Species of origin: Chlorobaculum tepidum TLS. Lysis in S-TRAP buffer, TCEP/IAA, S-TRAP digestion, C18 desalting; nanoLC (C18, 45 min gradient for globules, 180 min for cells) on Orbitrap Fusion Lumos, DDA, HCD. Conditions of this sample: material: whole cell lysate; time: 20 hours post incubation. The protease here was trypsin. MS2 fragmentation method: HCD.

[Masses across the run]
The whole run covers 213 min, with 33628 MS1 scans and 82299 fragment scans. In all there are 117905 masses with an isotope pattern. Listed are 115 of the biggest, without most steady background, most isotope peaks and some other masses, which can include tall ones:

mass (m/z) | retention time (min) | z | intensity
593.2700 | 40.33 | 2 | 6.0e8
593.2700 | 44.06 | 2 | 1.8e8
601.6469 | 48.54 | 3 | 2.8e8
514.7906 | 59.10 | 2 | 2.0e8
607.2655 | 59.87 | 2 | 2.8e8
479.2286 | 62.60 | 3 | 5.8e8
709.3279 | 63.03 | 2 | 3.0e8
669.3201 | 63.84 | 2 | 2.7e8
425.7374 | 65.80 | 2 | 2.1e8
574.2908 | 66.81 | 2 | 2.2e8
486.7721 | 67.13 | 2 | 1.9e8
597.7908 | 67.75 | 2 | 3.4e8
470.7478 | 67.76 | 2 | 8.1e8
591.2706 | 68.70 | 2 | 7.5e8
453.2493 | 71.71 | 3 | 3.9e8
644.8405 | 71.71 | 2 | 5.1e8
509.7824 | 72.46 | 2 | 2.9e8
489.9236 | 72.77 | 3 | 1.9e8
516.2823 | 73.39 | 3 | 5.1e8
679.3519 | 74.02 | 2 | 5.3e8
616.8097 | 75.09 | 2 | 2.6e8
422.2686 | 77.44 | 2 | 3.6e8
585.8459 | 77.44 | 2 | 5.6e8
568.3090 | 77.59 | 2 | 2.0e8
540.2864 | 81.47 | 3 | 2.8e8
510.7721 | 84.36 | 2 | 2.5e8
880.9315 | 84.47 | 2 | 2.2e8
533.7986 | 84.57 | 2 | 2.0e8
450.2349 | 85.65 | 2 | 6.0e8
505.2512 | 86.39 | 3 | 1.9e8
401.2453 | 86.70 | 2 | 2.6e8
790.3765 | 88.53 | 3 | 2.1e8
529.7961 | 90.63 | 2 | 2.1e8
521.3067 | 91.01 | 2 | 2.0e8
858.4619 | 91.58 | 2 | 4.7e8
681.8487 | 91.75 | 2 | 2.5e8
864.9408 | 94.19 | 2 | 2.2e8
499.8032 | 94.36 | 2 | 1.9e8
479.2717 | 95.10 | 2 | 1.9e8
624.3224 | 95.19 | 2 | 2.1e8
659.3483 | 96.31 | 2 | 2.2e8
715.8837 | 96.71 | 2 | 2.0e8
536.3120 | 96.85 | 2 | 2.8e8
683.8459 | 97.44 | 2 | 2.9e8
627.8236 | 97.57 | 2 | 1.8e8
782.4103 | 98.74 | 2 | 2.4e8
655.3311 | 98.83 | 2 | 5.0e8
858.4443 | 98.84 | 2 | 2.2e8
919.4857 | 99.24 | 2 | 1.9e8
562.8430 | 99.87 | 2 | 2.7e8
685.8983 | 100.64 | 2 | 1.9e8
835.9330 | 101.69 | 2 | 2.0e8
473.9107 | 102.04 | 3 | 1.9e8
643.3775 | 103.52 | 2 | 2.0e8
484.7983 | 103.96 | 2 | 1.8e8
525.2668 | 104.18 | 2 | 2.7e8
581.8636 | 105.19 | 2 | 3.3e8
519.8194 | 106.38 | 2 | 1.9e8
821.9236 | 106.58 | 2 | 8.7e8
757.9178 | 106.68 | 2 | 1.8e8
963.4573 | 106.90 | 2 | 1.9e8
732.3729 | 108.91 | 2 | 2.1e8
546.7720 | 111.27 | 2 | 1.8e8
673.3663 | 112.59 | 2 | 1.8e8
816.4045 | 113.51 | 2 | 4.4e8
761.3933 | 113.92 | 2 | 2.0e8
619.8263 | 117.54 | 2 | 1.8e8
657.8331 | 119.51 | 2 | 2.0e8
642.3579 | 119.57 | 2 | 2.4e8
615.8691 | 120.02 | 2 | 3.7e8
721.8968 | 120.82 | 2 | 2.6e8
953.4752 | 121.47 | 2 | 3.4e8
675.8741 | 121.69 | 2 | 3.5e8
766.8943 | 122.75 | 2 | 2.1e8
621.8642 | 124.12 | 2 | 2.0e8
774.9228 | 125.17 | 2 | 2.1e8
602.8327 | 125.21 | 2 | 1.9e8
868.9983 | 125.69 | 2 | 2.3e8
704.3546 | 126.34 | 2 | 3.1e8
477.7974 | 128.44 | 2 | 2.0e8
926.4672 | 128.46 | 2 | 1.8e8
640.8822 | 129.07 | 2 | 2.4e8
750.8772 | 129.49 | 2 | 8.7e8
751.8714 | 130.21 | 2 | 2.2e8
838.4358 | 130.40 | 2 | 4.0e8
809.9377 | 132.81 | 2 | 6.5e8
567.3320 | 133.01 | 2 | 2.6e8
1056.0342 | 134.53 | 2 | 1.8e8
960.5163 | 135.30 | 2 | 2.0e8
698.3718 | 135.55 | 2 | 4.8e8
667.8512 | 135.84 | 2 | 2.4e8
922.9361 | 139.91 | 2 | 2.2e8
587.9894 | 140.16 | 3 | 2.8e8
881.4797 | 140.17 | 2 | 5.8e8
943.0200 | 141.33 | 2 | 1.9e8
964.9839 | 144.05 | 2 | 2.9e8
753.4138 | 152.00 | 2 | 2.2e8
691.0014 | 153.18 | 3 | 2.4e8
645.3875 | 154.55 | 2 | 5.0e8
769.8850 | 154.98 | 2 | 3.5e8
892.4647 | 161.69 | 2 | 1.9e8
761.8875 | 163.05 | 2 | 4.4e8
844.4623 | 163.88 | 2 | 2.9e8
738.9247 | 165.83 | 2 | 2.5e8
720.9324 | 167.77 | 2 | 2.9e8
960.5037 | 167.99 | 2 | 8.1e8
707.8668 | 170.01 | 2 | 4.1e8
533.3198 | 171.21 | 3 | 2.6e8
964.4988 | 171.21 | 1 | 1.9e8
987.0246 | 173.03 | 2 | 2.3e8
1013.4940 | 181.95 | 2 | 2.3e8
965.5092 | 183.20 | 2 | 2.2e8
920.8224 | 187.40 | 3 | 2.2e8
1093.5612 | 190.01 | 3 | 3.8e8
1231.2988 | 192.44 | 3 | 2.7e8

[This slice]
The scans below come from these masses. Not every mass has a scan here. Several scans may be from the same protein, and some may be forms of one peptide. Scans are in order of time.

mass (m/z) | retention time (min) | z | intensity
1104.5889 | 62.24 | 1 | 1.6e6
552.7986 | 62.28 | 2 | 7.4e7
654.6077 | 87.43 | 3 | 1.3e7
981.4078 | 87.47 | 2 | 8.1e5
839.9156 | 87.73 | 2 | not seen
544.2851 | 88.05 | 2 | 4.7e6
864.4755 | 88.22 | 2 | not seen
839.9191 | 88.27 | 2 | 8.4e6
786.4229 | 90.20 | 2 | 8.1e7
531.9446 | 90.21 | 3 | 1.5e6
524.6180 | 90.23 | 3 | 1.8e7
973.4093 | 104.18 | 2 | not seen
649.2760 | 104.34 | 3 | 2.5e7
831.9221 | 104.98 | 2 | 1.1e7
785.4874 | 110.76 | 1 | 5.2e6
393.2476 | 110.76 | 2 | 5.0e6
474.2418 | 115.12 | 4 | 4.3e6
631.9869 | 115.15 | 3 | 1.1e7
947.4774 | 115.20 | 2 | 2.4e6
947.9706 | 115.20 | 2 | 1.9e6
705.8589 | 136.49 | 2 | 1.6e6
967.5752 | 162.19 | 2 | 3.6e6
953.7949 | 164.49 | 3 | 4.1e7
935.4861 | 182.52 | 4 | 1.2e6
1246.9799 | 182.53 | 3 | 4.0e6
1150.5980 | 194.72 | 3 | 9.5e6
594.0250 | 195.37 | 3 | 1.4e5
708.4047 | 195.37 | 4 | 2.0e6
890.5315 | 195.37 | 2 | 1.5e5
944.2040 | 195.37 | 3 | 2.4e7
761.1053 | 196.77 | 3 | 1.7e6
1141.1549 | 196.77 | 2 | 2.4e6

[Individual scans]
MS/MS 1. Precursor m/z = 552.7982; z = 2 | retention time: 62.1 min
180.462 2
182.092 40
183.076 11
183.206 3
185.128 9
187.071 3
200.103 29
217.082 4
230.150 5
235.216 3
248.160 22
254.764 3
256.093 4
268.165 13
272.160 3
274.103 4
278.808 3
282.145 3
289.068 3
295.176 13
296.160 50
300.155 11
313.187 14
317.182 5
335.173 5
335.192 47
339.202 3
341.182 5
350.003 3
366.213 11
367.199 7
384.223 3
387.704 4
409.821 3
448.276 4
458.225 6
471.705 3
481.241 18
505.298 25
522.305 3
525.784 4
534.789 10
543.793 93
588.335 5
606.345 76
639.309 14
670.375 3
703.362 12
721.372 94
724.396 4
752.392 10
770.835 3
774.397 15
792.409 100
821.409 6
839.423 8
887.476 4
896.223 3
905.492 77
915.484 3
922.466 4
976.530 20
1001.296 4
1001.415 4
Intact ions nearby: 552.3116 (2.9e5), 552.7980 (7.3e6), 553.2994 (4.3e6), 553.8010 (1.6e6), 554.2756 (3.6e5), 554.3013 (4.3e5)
Candidate: QALADTGLSTK
Probability correct: 99%
From: Alpha oxoglutarate ferredoxin oxidoreductase, alpha subunit (CT0163, Q8KG07)
Assignments: b2-H2O 182.092; b2-NH3 183.076; AL internal 185.128; AD internal 187.071; b2 200.103; DT internal 217.082; y2-H2O 230.150; y2 248.160; DTG-H2O internal 256.093; TGL internal 272.160; DTG internal 274.103; b3-H2O 295.176; b3-NH3 296.160; LAD internal 300.155; b3 313.187; y3-H2O 317.182; y3 335.192; b4-H2O 366.213; b4-NH3 367.199; b4 384.223; y8-H2O(2+) 387.704; y4 448.276; b5-H2O 481.241; y5 505.298; precursor-H2O(2+) 543.793; y6-H2O 588.335; y6 606.345; b7-H2O 639.309; y7-H2O 703.362; y7 721.372; b8-H2O 752.392; y8-H2O 774.397; y8 792.409; b9-H2O 839.423; y9-H2O 887.476; y9 905.492; y10 976.530

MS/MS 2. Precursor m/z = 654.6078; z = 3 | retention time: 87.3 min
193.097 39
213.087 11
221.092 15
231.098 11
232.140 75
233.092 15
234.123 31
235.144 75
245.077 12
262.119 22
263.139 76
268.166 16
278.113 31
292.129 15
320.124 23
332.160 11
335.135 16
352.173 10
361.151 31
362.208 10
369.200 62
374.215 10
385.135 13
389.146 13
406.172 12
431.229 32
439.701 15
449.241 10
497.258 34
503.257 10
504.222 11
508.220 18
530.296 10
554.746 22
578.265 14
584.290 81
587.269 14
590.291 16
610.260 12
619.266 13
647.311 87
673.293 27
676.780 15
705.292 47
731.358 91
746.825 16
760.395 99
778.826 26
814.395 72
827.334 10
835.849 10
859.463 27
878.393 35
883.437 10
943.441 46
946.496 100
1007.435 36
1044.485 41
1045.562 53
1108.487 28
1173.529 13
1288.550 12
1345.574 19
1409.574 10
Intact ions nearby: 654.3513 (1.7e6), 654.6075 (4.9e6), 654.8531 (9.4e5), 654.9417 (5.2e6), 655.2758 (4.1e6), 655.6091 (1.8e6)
Candidate: AGYNFGDETEM[Oxidation]FSQHGR
Probability correct: 99%
From: Alpha oxoglutarate ferredoxin oxidoreductase, alpha subunit (CT0163, Q8KG07)
Assignments: y2 232.140; b3 292.129; FGD internal 320.124; GYN internal 335.135; y3-NH3 352.173; y3 369.200; b4-NH3 389.146; b4 406.172; y7(2+) 439.701; y4 497.258; y8(2+) 504.222; y9(2+) 554.746; y5 584.290; y10-CH4SO(2+) 587.269; b6 610.260; y10(2+) 619.266; y12-CH4SO(2+) 673.293; y11(2+) 676.780; y12(2+) 705.292; y6 731.358; y13-CH4SO(2+) 746.825; y13(2+) 778.826; y7-CH4SO 814.395; y14-NH3(2+) 827.334; y14(2+) 835.849; y7 878.393; y8-CH4SO 943.441; y8 1007.435; y9-CH4SO 1044.485; y9 1108.487; y10-CH4SO 1173.529; y11-CH4SO 1288.550; y12-CH4SO 1345.574; y12 1409.574

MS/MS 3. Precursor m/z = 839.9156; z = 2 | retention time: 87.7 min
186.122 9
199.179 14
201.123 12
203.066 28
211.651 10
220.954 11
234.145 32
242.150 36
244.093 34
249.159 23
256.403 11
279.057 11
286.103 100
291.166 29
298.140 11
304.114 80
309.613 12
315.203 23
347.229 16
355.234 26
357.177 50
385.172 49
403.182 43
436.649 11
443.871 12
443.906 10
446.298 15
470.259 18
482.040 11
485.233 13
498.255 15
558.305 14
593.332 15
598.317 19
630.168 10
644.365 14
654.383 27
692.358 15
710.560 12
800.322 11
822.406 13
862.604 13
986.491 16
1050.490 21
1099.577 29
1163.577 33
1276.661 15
Candidate: SDTVILNNNDM[Oxidation]VISK
Probability correct: 99%
From: Alpha oxoglutarate ferredoxin oxidoreductase, alpha subunit (CT0163, Q8KG07)
Assignments: TV internal 201.123; b2 203.066; y2 234.145; b3-H2O 286.103; b3 304.114; y3 347.229; b4-H2O 385.172; b4 403.182; y4 446.298; b5-H2O 498.255; y5 593.332; y6-CH4SO 644.365; y7 822.406; y9-CH4SO 986.491; y9 1050.490; y10-CH4SO 1099.577; y10 1163.577; y11 1276.661

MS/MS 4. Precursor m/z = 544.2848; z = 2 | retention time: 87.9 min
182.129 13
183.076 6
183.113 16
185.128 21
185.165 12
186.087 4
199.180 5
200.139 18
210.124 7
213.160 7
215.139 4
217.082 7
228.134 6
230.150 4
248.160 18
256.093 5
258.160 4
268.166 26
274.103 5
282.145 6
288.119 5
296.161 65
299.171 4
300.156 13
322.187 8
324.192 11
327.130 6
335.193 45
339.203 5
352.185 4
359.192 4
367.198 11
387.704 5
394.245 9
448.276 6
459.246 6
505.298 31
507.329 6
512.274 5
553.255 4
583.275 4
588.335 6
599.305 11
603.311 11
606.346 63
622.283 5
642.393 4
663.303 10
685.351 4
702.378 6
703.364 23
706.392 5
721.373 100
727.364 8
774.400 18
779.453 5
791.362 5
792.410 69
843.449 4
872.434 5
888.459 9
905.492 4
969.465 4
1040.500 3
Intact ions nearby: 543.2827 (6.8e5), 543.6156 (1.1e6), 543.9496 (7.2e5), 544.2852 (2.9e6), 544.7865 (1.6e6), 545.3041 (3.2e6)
Against scan 1, the neutral mass is about 17.03 Da lighter. Shared peaks include that scan's y2, y3, y4, y5, y6, y7, y8 and y9. Moved by the same mass: that scan's b2 to 183.076, b3 to 296.161, b4 to 367.198.
Candidate: [Gln->pyro-Glu]-QALADTGLSTK
Probability correct: 99%
From: Alpha oxoglutarate ferredoxin oxidoreductase, alpha subunit (CT0163, Q8KG07)
Assignments: b2 183.076; AL internal 185.128; DT internal 217.082; y2-H2O 230.150; y2 248.160; DTG-H2O internal 256.093; a3 268.166; DTG internal 274.103; ADT internal 288.119; b3 296.161; LAD internal 300.156; y3 335.193; a4 339.203; y7-H2O(2+) 352.185; TGLS internal 359.192; b4 367.198; y8-H2O(2+) 387.704; y4 448.276; y5 505.298; b6 583.275; y6-H2O 588.335; y6 606.346; b7-H2O 622.283; y7-H2O 703.364; y7 721.373; y8-H2O 774.400; y8 792.410; y9 905.492

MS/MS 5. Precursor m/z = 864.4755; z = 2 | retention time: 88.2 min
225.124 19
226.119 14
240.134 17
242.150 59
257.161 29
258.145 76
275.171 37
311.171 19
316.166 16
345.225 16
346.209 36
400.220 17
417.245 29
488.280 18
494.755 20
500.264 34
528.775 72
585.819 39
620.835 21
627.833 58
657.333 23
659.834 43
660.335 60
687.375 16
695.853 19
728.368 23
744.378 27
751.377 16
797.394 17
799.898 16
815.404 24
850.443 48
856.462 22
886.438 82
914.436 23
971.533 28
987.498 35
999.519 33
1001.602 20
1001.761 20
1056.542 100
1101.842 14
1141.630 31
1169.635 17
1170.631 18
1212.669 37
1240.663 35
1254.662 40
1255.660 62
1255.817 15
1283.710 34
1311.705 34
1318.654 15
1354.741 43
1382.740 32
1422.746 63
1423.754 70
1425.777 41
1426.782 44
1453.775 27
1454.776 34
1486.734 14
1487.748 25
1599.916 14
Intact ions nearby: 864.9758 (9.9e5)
Candidate: RVTGNEASAIGLAAAAQK
Probability correct: 99%
From: Alpha oxoglutarate ferredoxin oxidoreductase, alpha subunit (CT0163, Q8KG07)
Assignments: AIG internal 242.150; y2-H2O 257.161; y2-NH3 258.145; y2 275.171; y3 346.209; y4-NH3 400.220; y4 417.245; y5 488.280; b10(2+) 500.264; b11(2+) 528.775; b13(2+) 620.835; b6 657.333; b7 728.368; b8-H2O 797.394; b8 815.404; b9 886.438; a10 971.533; b10 999.519; b11 1056.542; a12 1141.630; b12 1169.635; b12+i 1170.631; a13 1212.669; b13 1240.663; a14 1283.710; b14 1311.705; a15 1354.741; b15 1382.740; a16 1425.777; a16+i 1426.782; b16 1453.775; b16+i 1454.776

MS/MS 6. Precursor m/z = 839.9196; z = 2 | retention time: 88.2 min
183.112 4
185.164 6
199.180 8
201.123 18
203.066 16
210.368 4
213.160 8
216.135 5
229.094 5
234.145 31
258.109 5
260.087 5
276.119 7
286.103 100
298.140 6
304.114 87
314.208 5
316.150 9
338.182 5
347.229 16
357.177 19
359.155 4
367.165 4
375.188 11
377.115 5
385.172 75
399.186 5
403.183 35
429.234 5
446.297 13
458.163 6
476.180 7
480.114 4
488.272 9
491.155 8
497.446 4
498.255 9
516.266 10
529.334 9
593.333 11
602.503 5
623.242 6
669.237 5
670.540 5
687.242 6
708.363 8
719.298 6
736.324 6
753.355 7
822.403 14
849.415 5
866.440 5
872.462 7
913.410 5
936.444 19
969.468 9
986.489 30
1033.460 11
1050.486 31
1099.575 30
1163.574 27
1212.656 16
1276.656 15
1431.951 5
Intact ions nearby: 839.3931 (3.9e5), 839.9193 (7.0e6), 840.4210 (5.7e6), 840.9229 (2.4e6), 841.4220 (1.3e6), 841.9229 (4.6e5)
The same precursor as scan 3. Recurring here: that scan's y2, y3, y4, y5, y7, y9, y10 and y11.
Candidate: SDTVILNNNDM[Oxidation]VISK
Probability correct: 99%
From: Alpha oxoglutarate ferredoxin oxidoreductase, alpha subunit (CT0163, Q8KG07)
Assignments: TV-H2O internal 183.112; VI-CO internal 185.164; TV internal 201.123; b2 203.066; VI internal 213.160; y2-H2O 216.135; NN internal 229.094; y2 234.145; a3 276.119; b3-H2O 286.103; DTV-H2O internal 298.140; b3 304.114; TVI internal 314.208; DTV internal 316.150; y3 347.229; a4 375.188; NDM[Oxidation] internal 377.115; b4-H2O 385.172; b4 403.183; DTVI internal 429.234; y4 446.297; NNND internal 458.163; NDM[Oxidation]V internal 476.180; a5 488.272; NNDM[Oxidation] internal 491.155; b5-H2O 498.255; b5 516.266; y5-CH4SO 529.334; y5 593.333; y6 708.363; y7 822.403; y8 936.444; y9-CH4SO 986.489; y9-NH3 1033.460; y9 1050.486; y10-CH4SO 1099.575; y10 1163.574; y11-CH4SO 1212.656; y11 1276.656

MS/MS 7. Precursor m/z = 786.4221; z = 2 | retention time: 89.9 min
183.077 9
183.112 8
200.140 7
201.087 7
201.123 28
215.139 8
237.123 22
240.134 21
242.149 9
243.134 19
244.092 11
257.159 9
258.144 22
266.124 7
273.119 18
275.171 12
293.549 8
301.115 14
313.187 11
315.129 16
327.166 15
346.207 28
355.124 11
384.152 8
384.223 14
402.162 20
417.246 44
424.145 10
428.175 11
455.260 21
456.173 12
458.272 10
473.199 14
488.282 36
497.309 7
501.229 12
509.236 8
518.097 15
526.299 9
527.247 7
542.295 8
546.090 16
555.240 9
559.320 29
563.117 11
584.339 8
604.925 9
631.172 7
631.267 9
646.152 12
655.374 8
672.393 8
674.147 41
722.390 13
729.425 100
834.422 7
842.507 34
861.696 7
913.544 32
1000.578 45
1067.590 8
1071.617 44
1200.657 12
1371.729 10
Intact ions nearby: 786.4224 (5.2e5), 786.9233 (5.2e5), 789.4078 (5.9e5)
Relative to scan 5, this peptide measures about 156.11 Da lighter. Shared peaks include scan 5's y2, y3, y4 and y5. Shifted by that mass: scan 5's b6 to 501.229 (b5 here).
Candidate: VTGNEASAIGLAAAAQK
Probability correct: 99%
From: Alpha oxoglutarate ferredoxin oxidoreductase, alpha subunit (CT0163, Q8KG07)
Assignments: EA-H2O internal 183.077; b2-H2O 183.112; EA internal 201.087; b2 201.123; b3-H2O 240.134; AIG internal 242.149; NE internal 244.092; y2-H2O 257.159; b3 258.144; TGN internal 273.119; y2 275.171; GNE internal 301.115; GLAA internal 313.187; NEA internal 315.129; y3 346.207; TGNE internal 402.162; y4 417.246; y5 488.282; b5 501.229; y6-NH3 542.295; b6-NH3 555.240; y6 559.320; y7-NH3 655.374; y8 729.425; y9 842.507; y10 913.544; y11 1000.578; y12 1071.617; y13 1200.657; y15 1371.729

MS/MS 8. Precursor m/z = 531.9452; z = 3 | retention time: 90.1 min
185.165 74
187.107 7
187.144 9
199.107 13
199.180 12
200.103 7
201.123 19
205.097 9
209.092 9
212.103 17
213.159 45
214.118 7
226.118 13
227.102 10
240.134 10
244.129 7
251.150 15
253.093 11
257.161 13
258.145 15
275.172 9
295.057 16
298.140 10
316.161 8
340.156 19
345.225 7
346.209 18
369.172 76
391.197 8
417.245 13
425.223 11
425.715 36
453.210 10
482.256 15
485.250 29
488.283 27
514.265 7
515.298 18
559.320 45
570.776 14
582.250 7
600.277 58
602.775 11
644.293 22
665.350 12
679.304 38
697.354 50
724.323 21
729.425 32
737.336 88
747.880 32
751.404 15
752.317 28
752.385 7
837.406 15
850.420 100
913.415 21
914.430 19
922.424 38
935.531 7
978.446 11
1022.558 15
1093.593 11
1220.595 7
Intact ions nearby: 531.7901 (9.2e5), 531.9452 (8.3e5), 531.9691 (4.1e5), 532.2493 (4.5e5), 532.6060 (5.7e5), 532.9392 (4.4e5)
Candidate: unknown

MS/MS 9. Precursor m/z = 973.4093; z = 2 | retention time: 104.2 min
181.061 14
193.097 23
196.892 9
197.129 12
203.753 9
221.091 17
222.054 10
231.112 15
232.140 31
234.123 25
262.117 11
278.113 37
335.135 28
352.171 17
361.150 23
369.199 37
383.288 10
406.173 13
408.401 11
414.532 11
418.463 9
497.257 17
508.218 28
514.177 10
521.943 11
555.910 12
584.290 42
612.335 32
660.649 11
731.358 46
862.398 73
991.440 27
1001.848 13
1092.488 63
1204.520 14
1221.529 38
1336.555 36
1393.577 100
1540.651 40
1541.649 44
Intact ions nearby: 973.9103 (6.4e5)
Compared with scan 2, the neutral mass is about 16.00 Da lighter. The peaks in common include scan 2's b4, y2, y3, y4, y5 and y6. Shifted by that mass: that scan's y7 to 862.398, y8 to 991.440, y9 to 1092.488, y12 to 1393.577.
Candidate: AGYNFGDETEMFSQHGR
Probability correct: 99%
From: Alpha oxoglutarate ferredoxin oxidoreductase, alpha subunit (CT0163, Q8KG07)
Assignments: GY-CO internal 193.097; GY internal 221.091; y2 232.140; NF-CO internal 234.123; NF internal 262.117; YN internal 278.113; GYN internal 335.135; y3-NH3 352.171; y3 369.199; b4 406.173; y4 497.257; y5 584.290; y6 731.358; y7 862.398; y8 991.440; y9 1092.488; y10 1221.529; y11 1336.555; y12 1393.577; y13 1540.651; y13+i 1541.649

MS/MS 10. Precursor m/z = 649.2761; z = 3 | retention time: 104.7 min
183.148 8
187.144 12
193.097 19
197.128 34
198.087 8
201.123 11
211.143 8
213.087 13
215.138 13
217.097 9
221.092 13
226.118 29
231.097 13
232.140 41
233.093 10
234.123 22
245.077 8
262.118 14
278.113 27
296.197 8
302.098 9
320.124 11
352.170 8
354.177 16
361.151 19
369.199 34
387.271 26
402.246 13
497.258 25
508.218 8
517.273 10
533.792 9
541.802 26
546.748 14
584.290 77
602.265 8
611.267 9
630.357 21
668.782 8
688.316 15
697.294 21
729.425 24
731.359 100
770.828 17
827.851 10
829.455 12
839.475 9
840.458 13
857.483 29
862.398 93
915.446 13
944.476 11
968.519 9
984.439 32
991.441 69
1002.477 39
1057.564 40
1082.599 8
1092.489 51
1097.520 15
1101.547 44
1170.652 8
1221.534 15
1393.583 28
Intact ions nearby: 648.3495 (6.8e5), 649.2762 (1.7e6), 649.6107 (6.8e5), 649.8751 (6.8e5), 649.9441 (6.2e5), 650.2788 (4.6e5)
The same neutral mass as scan 9, at another charge. The peaks in common include that scan's y4, y5, y6, y7, y8, y9, y10 and y12.
Candidate: AGYNFGDETEMFSQHGR
Probability correct: 99%
From: Alpha oxoglutarate ferredoxin oxidoreductase, alpha subunit (CT0163, Q8KG07)
Assignments: GY-CO internal 193.097; ET-H2O internal 213.087; GY internal 221.092; ET internal 231.097; y2 232.140; NF-CO internal 234.123; DE internal 245.077; NF internal 262.118; YN internal 278.113; GDE internal 302.098; FGD internal 320.124; y3-NH3 352.170; y3 369.199; y4 497.258; y9(2+) 546.748; y5 584.290; y10-H2O(2+) 602.265; y10(2+) 611.267; y11(2+) 668.782; y12(2+) 697.294; y6 731.359; y13(2+) 770.828; y14(2+) 827.851; y7 862.398; y8 991.441; y9 1092.489; y10 1221.534; y12 1393.583

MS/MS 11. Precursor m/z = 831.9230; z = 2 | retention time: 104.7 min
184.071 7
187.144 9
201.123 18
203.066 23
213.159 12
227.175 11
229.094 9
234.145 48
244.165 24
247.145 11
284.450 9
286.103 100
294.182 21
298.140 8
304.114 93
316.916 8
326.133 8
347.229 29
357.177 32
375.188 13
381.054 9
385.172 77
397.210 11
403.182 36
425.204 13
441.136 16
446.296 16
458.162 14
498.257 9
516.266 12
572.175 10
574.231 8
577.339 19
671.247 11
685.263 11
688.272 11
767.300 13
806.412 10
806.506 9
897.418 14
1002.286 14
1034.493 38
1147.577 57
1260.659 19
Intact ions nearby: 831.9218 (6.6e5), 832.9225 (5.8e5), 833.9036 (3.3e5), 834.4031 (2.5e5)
Against scan 3, the neutral mass is about 15.99 Da lighter. The peaks in common include scan 3's b2, b3, b4, y2, y3 and y4. Shifted by that mass: scan 3's y5 to 577.339, y7 to 806.412, y9 to 1034.493, y10 to 1147.577, y11 to 1260.659.
Candidate: SDTVILNNNDMVISK
Probability correct: 99%
From: Alpha oxoglutarate ferredoxin oxidoreductase, alpha subunit (CT0163, Q8KG07)
Assignments: TV internal 201.123; b2 203.066; VI internal 213.159; IL internal 227.175; NN internal 229.094; y2 234.145; b3-H2O 286.103; b3 304.114; y3 347.229; a4 375.188; b4-H2O 385.172; b4 403.182; y4 446.296; NNND internal 458.162; b5-H2O 498.257; b5 516.266; y5 577.339; y7 806.412; y9 1034.493; y10 1147.577; y11 1260.659

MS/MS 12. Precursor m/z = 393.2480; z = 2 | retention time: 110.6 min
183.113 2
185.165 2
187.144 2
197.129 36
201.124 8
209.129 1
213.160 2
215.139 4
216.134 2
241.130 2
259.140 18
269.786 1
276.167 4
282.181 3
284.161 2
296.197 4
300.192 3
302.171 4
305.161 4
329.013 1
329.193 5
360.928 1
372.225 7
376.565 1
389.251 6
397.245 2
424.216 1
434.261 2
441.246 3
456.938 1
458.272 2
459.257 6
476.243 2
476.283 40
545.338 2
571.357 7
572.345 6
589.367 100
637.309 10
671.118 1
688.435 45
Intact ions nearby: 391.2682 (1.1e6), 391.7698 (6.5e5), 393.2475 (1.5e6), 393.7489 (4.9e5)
Candidate: PVISLTR
Probability correct: 99%
From: Alpha oxoglutarate ferredoxin oxidoreductase, alpha subunit (CT0163, Q8KG07)
Assignments: IS-H2O internal 183.113; VI-CO internal 185.165; LT-CO internal 187.144; b2 197.129; IS internal 201.124; VI internal 213.160; LT internal 215.139; y2-NH3 259.140; y2 276.167; VIS-H2O internal 282.181; SLT-H2O internal 284.161; VIS internal 300.192; SLT internal 302.171; y3-NH3 372.225; y3 389.251; b4 397.245; y4-H2O 458.272; y4-NH3 459.257; y4 476.283; y5-H2O 571.357; y5-NH3 572.345; y5 589.367; y6 688.435

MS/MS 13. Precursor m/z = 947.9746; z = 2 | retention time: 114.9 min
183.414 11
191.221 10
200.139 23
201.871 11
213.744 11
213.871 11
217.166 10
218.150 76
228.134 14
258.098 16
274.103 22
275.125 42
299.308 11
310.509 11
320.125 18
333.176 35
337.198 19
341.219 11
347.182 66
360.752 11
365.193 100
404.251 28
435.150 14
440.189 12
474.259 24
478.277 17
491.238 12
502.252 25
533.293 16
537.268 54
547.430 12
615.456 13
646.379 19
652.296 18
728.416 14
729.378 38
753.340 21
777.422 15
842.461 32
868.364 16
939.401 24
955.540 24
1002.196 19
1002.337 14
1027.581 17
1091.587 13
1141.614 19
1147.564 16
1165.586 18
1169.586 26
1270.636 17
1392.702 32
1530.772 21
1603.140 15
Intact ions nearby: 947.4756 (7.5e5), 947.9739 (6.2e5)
Candidate: NLHHGGIIIADTDGFDAK at M+1
Probability correct: 99%
From: Alpha oxoglutarate ferredoxin oxidoreductase, alpha subunit (CT0163, Q8KG07)
Assignments: a2 200.139; y2 218.150; b2 228.134; TDG internal 274.103; HH internal 275.125; DGF internal 320.125; y3 333.176; a3 337.198; GGII internal 341.219; b3-H2O 347.182; b3 365.193; DGFD internal 435.150; a4 474.259; b9(2+) 478.277; b4 502.252; y5 537.268; y6 652.296; b7 729.378; y7 753.340; b8 842.461; y8 868.364; y9 939.401; b9 955.540; b11 1141.614; y11-H2O 1147.564; y14 1392.702

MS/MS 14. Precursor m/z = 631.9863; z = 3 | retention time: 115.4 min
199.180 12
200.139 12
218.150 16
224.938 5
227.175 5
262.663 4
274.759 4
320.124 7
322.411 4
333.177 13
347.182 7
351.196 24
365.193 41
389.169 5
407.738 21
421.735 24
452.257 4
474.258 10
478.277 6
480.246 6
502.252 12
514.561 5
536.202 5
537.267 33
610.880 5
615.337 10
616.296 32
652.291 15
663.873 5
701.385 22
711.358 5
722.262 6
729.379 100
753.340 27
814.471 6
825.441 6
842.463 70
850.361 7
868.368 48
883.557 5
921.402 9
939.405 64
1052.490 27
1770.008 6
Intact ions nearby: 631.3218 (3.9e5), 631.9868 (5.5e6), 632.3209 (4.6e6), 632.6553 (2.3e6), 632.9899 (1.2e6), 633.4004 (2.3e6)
Candidate: NLHHGGIIIADTDGFDAK
Probability correct: 99%
From: Alpha oxoglutarate ferredoxin oxidoreductase, alpha subunit (CT0163, Q8KG07)
Assignments: II-CO internal 199.180; a2 200.139; y2 218.150; II internal 227.175; DGF internal 320.124; y3 333.177; b3-H2O 347.182; b3 365.193; HHGG internal 389.169; b8(2+) 421.735; a4 474.258; b9(2+) 478.277; y4 480.246; b4 502.252; y5 537.267; b6 616.296; y6 652.291; a7 701.385; b7 729.379; y7 753.340; a8 814.471; b8-NH3 825.441; b8 842.463; y8-H2O 850.361; y8 868.368; y9-H2O 921.402; y9 939.405; y10 1052.490

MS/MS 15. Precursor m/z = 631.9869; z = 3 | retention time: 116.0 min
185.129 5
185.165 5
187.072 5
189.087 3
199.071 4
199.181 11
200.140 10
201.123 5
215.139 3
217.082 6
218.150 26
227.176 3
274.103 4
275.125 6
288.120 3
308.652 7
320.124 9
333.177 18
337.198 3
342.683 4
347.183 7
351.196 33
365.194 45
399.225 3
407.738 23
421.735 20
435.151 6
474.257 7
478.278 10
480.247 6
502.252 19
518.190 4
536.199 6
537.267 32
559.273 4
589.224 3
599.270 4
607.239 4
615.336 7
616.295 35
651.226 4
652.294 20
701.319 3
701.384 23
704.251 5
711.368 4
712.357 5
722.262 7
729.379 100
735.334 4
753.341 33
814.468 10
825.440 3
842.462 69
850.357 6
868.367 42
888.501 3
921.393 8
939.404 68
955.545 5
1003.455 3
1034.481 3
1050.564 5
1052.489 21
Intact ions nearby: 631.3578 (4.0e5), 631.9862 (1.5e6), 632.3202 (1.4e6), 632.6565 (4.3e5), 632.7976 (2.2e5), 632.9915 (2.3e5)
Same precursor as scan 14. Recurring here: scan 14's y3, y4, y5, y6, y7, y8, y9 and y10.
Candidate: NLHHGGIIIADTDGFDAK
Probability correct: 99%
From: Alpha oxoglutarate ferredoxin oxidoreductase, alpha subunit (CT0163, Q8KG07)
Assignments: IA internal 185.129; AD internal 187.072; DT-CO internal 189.087; DT-H2O internal 199.071; II-CO internal 199.181; a2 200.140; y2-NH3 201.123; DT internal 217.082; y2 218.150; II internal 227.176; TDG internal 274.103; HH internal 275.125; ADT internal 288.120; b6(2+) 308.652; DGF internal 320.124; y3 333.177; a3 337.198; b3-H2O 347.183; b3 365.194; b8(2+) 421.735; DGFD internal 435.151; a4 474.257; b9(2+) 478.278; y4 480.247; b4 502.252; y5 537.267; b5 559.273; b6-NH3 599.270; b6 616.295; y6 652.294; a7 701.384; b7-H2O 711.368; b7-NH3 712.357; b7 729.379; y7-H2O 735.334; y7 753.341; a8 814.468; b8-NH3 825.440; b8 842.462; y8-H2O 850.357; y8 868.367; y9-H2O 921.393; y9 939.404; b9 955.545; y10-H2O 1034.481; y10 1052.489

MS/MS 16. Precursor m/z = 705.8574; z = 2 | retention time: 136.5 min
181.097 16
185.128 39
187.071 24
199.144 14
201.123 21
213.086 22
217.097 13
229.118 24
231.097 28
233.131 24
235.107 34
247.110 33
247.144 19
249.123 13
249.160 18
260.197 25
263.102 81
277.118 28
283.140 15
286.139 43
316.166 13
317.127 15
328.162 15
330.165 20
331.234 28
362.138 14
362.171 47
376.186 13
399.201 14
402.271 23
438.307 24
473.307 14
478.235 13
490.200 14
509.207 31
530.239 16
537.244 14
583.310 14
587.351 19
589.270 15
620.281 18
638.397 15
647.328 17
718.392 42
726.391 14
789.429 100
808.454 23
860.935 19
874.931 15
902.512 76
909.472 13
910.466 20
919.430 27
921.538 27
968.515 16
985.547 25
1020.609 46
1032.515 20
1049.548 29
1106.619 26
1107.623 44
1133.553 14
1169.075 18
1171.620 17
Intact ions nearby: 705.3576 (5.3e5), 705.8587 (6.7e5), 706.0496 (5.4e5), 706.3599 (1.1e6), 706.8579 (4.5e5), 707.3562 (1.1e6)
Candidate: FDVM[Oxidation]IAMNAAALK
Probability correct: 99%
From: Alpha oxoglutarate ferredoxin oxidoreductase, alpha subunit (CT0163, Q8KG07)
Assignments: a2 235.107; y2 260.197; b2 263.102; AMN internal 317.127; NAAA internal 328.162; y3 331.234; DVM[Oxidation] internal 362.138; b3 362.171; y4 402.271; y5 473.307; b4 509.207; y6 587.351; y7 718.392; y8 789.429; y9 902.512; y10-CH4SO 985.547; y10-NH3 1032.515; y10 1049.548

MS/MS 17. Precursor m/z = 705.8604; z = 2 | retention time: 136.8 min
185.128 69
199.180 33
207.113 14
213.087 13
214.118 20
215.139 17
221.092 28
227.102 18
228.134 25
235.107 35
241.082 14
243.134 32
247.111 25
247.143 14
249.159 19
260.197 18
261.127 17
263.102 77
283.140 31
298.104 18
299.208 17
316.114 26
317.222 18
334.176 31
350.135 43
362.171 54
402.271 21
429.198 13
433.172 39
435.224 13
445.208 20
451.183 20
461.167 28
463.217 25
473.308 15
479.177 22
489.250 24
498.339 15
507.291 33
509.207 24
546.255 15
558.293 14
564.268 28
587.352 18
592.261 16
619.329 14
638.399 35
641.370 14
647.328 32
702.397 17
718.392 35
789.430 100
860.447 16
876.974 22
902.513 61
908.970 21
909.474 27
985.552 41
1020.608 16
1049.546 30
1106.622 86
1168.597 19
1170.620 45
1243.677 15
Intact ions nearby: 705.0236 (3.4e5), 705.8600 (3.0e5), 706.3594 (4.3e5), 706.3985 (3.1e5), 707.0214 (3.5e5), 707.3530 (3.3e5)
Same precursor as scan 16 and at about the same time. Shared peaks include scan 16's y2, y4, y5, y6, y7, y8, y9 and y10.
Candidate: FDVM[Oxidation]IAMNAAALK
Probability correct: 99%
From: Alpha oxoglutarate ferredoxin oxidoreductase, alpha subunit (CT0163, Q8KG07)
Assignments: AAA internal 214.118; a2 235.107; y2 260.197; b2 263.102; a3 334.176; b3 362.171; y4 402.271; b4-CH4SO 445.208; y5 473.308; b4 509.207; b5-CH4SO 558.293; y6 587.352; y7 718.392; y8 789.430; y9 902.513; y10-CH4SO 985.552; y10 1049.546

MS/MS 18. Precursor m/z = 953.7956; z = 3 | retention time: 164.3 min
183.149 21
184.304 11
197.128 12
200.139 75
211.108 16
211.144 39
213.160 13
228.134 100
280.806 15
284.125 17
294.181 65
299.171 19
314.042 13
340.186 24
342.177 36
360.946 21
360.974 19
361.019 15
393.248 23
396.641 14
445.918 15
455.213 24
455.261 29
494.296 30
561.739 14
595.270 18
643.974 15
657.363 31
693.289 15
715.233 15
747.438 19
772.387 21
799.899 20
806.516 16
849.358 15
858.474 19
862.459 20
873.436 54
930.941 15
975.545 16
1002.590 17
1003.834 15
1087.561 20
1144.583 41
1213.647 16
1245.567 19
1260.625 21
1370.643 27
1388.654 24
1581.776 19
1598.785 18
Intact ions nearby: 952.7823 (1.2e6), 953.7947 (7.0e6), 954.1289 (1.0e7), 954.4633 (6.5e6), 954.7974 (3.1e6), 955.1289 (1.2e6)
Candidate: NLNLAGYGETNNPLEDGTLTDYTVFK
Probability correct: 99%
From: Alpha oxoglutarate ferredoxin oxidoreductase, alpha subunit (CT0163, Q8KG07)
Assignments: PL-CO internal 183.149; y3(2+) 197.128; a2 200.139; b2-NH3 211.108; PL internal 211.144; b2 228.134; y2 294.181; NLA internal 299.171; PLE internal 340.186; b3 342.177; y3 393.248; PLED internal 455.213; b4 455.261; y4 494.296; y5 657.363; y6 772.387; y14(2+) 799.899; y7 873.436; y9 1087.561; y10 1144.583; y12-H2O 1370.643; y12 1388.654; y14-NH3 1581.776; y14 1598.785

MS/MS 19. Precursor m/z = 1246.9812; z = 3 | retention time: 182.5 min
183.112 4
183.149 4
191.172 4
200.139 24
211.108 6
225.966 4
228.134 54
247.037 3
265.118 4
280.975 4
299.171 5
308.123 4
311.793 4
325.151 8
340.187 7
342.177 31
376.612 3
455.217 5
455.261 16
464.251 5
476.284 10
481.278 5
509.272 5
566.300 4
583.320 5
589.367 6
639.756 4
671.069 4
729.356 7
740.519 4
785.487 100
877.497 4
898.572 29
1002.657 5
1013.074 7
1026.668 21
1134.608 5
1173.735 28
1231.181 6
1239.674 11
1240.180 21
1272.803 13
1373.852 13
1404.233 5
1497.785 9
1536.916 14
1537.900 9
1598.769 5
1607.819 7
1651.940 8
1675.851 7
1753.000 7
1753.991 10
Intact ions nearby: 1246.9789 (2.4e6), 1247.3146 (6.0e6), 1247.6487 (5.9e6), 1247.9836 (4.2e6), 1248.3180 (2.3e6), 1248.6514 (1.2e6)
Compared with scan 18, the neutral mass is about 879.56 Da heavier. Shared peaks include scan 18's b2, b3 and b4. Shifted by that mass: scan 18's y2 to 1173.735 (y10 here), y3 to 1272.803 (y11 here), y4 to 1373.852 (y12 here), y5 to 1536.916 (y13 here), y6 to 1651.940 (y14 here).
Candidate: NLNLAGYGETNNPLEDGTLTDYTVFKIPVISLTR
Probability correct: 99%
From: Alpha oxoglutarate ferredoxin oxidoreductase, alpha subunit (CT0163, Q8KG07)
Assignments: a2 200.139; b2-NH3 211.108; b2 228.134; YT internal 265.118; NLA internal 299.171; b3-NH3 325.151; PLE internal 340.187; b3 342.177; PLED internal 455.217; b4 455.261; y4 476.284; b5-NH3 509.272; b6 583.320; y5 589.367; b7-NH3 729.356; y7 785.487; y8 898.572; y9 1026.668; y20(2+) 1134.608; y10 1173.735; y22(2+) 1239.674; y22(2+)+i 1240.180; y11 1272.803; y12 1373.852; y25(2+) 1404.233; y13 1536.916; y14 1651.940; b31(2+) 1675.851; y15 1753.000; y15+i 1753.991

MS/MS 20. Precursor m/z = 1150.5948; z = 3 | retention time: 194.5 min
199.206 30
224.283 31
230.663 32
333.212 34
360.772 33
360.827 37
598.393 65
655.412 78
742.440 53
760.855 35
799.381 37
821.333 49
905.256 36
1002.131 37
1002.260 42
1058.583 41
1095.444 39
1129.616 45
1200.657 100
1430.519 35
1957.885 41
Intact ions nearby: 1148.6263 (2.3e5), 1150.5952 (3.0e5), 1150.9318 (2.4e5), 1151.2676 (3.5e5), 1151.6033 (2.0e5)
Candidate: TFQAEDEIAGILTSIGAAYGGALAATNTSGPGLALK
Probability correct: 60%
From: Alpha oxoglutarate ferredoxin oxidoreductase, alpha subunit (CT0163, Q8KG07), if the peptide is right
Assignments: y6 598.393; y7 655.412; y8 742.440; b7 821.333; y11 1058.583; y12 1129.616; y13 1200.657

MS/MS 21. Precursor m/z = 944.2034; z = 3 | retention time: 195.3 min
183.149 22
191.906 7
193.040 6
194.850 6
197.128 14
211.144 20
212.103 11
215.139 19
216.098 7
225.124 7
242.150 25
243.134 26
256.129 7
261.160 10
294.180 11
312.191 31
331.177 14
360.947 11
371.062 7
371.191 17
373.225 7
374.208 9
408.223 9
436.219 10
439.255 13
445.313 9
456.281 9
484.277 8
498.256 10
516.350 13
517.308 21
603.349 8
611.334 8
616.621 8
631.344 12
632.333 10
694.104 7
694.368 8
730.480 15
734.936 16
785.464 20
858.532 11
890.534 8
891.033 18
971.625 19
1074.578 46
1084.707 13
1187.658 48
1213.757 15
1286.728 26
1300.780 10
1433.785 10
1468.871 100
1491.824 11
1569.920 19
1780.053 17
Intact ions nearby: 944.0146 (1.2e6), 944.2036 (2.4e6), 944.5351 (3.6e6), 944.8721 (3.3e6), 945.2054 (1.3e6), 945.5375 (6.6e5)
Candidate: AGLELFLGSYPITPASEILQTLAGLKK
Probability correct: 99%
From: Alpha oxoglutarate ferredoxin oxidoreductase, alpha subunit (CT0163, Q8KG07)
Assignments: PI-CO internal 183.149; IT-H2O internal 197.128; PI internal 211.144; IT internal 215.139; LE-H2O internal 225.124; b3 242.150; LE internal 243.134; PAS internal 256.129; LF internal 261.160; PIT-H2O internal 294.180; PIT internal 312.191; b4 371.191; YPI internal 374.208; y4 445.313; a5 456.281; b5 484.277; PASEI internal 498.256; y5 516.350; a6 603.349; b6 631.344; y7 730.480; y14(2+) 734.936; y15(2+) 785.464; y8 858.532; y17(2+) 890.534; y9 971.625; y10 1084.707; y11 1213.757; y12 1300.780; y14 1468.871; y15 1569.920; y17 1780.053

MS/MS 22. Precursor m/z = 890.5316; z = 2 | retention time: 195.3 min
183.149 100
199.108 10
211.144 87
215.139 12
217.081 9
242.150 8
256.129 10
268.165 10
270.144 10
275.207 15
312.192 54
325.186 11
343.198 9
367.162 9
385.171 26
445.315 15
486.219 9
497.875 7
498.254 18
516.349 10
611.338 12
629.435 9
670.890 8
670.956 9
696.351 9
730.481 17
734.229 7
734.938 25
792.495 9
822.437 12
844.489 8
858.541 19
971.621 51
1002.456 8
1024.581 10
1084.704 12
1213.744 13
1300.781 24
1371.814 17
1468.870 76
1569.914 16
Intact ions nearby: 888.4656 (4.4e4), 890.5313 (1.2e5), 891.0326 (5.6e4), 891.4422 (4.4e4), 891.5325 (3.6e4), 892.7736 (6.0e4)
Relative to scan 21, the neutral mass is about 1050.54 Da lighter. The two peak together, so the shorter may have broken off the longer in the ion source. The peaks in common include that scan's y8, y9, y10, y11, y12, y14, y14(2+) and y15.
Candidate: PITPASEILQTLAGLKK
Probability correct: 99%
From: Alpha oxoglutarate ferredoxin oxidoreductase, alpha subunit (CT0163, Q8KG07)
Assignments: a2 183.149; TP internal 199.108; b2 211.144; IT internal 215.139; SE internal 217.081; LQ internal 242.150; PAS internal 256.129; TPA internal 270.144; y2 275.207; b3 312.192; LQT-H2O internal 325.186; LQT internal 343.198; PASE internal 385.171; y4 445.315; PASEI internal 498.254; y5 516.349; PASEIL internal 611.338; y6 629.435; b7 696.351; y7 730.481; y14(2+) 734.938; y8 858.541; y9 971.621; y10 1084.704; y11 1213.744; y12 1300.781; y13 1371.814; y14 1468.870; y15 1569.914

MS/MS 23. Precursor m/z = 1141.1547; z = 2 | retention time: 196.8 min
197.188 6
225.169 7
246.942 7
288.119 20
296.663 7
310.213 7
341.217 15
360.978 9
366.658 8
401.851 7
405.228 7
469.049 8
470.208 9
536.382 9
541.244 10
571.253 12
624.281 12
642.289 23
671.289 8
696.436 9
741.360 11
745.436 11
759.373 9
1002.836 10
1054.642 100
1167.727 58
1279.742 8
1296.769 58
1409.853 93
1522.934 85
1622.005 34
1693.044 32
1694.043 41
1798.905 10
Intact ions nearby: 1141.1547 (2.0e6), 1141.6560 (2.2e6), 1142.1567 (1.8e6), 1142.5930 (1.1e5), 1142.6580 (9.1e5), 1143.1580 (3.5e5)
Candidate: TEGMGLAVILELPLVIINVMR
Probability correct: 99%
From: Alpha oxoglutarate ferredoxin oxidoreductase, alpha subunit (CT0163, Q8KG07)
Assignments: b3 288.119; PLV internal 310.213; IIN internal 341.217; y3 405.228; PLVII internal 536.382; b6-H2O 571.253; b7-H2O 642.289; b8-H2O 741.360; y6 745.436; b8 759.373; y9 1054.642; y10 1167.727; y11-NH3 1279.742; y11 1296.769; y12 1409.853; y13 1522.934; y14 1622.005; y15 1693.044; y15+i 1694.043

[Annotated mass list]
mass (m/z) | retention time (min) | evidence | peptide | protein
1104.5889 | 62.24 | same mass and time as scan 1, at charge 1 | QALADTGLSTK | Alpha oxoglutarate ferredoxin oxidoreductase, alpha subunit (Q8KG07)
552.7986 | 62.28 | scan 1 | QALADTGLSTK | Alpha oxoglutarate ferredoxin oxidoreductase, alpha subunit (Q8KG07)
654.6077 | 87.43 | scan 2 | AGYNFGDETEM[Oxidation]FSQHGR | Alpha oxoglutarate ferredoxin oxidoreductase, alpha subunit (Q8KG07)
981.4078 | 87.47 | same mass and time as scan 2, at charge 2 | AGYNFGDETEM[Oxidation]FSQHGR | Alpha oxoglutarate ferredoxin oxidoreductase, alpha subunit (Q8KG07)
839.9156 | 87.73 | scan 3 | SDTVILNNNDM[Oxidation]VISK | Alpha oxoglutarate ferredoxin oxidoreductase, alpha subunit (Q8KG07)
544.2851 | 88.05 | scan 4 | [Gln->pyro-Glu]-QALADTGLSTK | Alpha oxoglutarate ferredoxin oxidoreductase, alpha subunit (Q8KG07)
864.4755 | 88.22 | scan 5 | RVTGNEASAIGLAAAAQK | Alpha oxoglutarate ferredoxin oxidoreductase, alpha subunit (Q8KG07)
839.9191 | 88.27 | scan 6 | SDTVILNNNDM[Oxidation]VISK | Alpha oxoglutarate ferredoxin oxidoreductase, alpha subunit (Q8KG07)
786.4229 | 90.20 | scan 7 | VTGNEASAIGLAAAAQK | Alpha oxoglutarate ferredoxin oxidoreductase, alpha subunit (Q8KG07)
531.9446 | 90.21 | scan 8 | not assigned | -
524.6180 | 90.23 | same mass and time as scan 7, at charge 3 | VTGNEASAIGLAAAAQK | Alpha oxoglutarate ferredoxin oxidoreductase, alpha subunit (Q8KG07)
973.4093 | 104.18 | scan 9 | AGYNFGDETEMFSQHGR | Alpha oxoglutarate ferredoxin oxidoreductase, alpha subunit (Q8KG07)
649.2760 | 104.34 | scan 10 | AGYNFGDETEMFSQHGR | Alpha oxoglutarate ferredoxin oxidoreductase, alpha subunit (Q8KG07)
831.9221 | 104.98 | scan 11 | SDTVILNNNDMVISK | Alpha oxoglutarate ferredoxin oxidoreductase, alpha subunit (Q8KG07)
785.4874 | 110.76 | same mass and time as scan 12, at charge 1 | PVISLTR | Alpha oxoglutarate ferredoxin oxidoreductase, alpha subunit (Q8KG07)
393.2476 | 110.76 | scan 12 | PVISLTR | Alpha oxoglutarate ferredoxin oxidoreductase, alpha subunit (Q8KG07)
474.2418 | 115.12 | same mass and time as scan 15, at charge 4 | NLHHGGIIIADTDGFDAK | Alpha oxoglutarate ferredoxin oxidoreductase, alpha subunit (Q8KG07)
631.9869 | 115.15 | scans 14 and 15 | NLHHGGIIIADTDGFDAK | Alpha oxoglutarate ferredoxin oxidoreductase, alpha subunit (Q8KG07)
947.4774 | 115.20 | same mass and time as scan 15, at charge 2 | NLHHGGIIIADTDGFDAK | Alpha oxoglutarate ferredoxin oxidoreductase, alpha subunit (Q8KG07)
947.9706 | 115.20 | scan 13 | NLHHGGIIIADTDGFDAK at M+1 | Alpha oxoglutarate ferredoxin oxidoreductase, alpha subunit (Q8KG07)
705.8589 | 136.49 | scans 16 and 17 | FDVM[Oxidation]IAMNAAALK | Alpha oxoglutarate ferredoxin oxidoreductase, alpha subunit (Q8KG07)
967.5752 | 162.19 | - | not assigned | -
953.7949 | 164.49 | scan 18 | NLNLAGYGETNNPLEDGTLTDYTVFK | Alpha oxoglutarate ferredoxin oxidoreductase, alpha subunit (Q8KG07)
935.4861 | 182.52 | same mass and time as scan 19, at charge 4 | NLNLAGYGETNNPLEDGTLTDYTVFKIPVISLTR | Alpha oxoglutarate ferredoxin oxidoreductase, alpha subunit (Q8KG07)
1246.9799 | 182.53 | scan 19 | NLNLAGYGETNNPLEDGTLTDYTVFKIPVISLTR | Alpha oxoglutarate ferredoxin oxidoreductase, alpha subunit (Q8KG07)
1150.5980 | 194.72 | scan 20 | TFQAEDEIAGILTSIGAAYGGALAATNTSGPGLALK (uncertain) | Alpha oxoglutarate ferredoxin oxidoreductase, alpha subunit (Q8KG07), if the peptide is right
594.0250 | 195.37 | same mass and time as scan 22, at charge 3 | PITPASEILQTLAGLKK | Alpha oxoglutarate ferredoxin oxidoreductase, alpha subunit (Q8KG07)
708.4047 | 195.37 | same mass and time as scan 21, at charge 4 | AGLELFLGSYPITPASEILQTLAGLKK | Alpha oxoglutarate ferredoxin oxidoreductase, alpha subunit (Q8KG07)
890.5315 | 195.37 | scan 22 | PITPASEILQTLAGLKK | Alpha oxoglutarate ferredoxin oxidoreductase, alpha subunit (Q8KG07)
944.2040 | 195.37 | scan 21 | AGLELFLGSYPITPASEILQTLAGLKK | Alpha oxoglutarate ferredoxin oxidoreductase, alpha subunit (Q8KG07)
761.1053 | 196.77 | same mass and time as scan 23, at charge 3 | TEGMGLAVILELPLVIINVMR | Alpha oxoglutarate ferredoxin oxidoreductase, alpha subunit (Q8KG07)
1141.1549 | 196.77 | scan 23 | TEGMGLAVILELPLVIINVMR | Alpha oxoglutarate ferredoxin oxidoreductase, alpha subunit (Q8KG07)

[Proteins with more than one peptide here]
- Scans 1, 2, 3, 4, 5, 6, 7, 9, 10, 11, 12, 13, 14, 15, 16, 17, 18, 19, 21, 22 and 23: 13 peptides of Alpha oxoglutarate ferredoxin oxidoreductase, alpha subunit (CT0163, Q8KG07). These scans cover residues 2-16, 88-100, 105-167, 216-232, 247-291 and 332-352 of its 627 residues. Scan 20 may belong here too.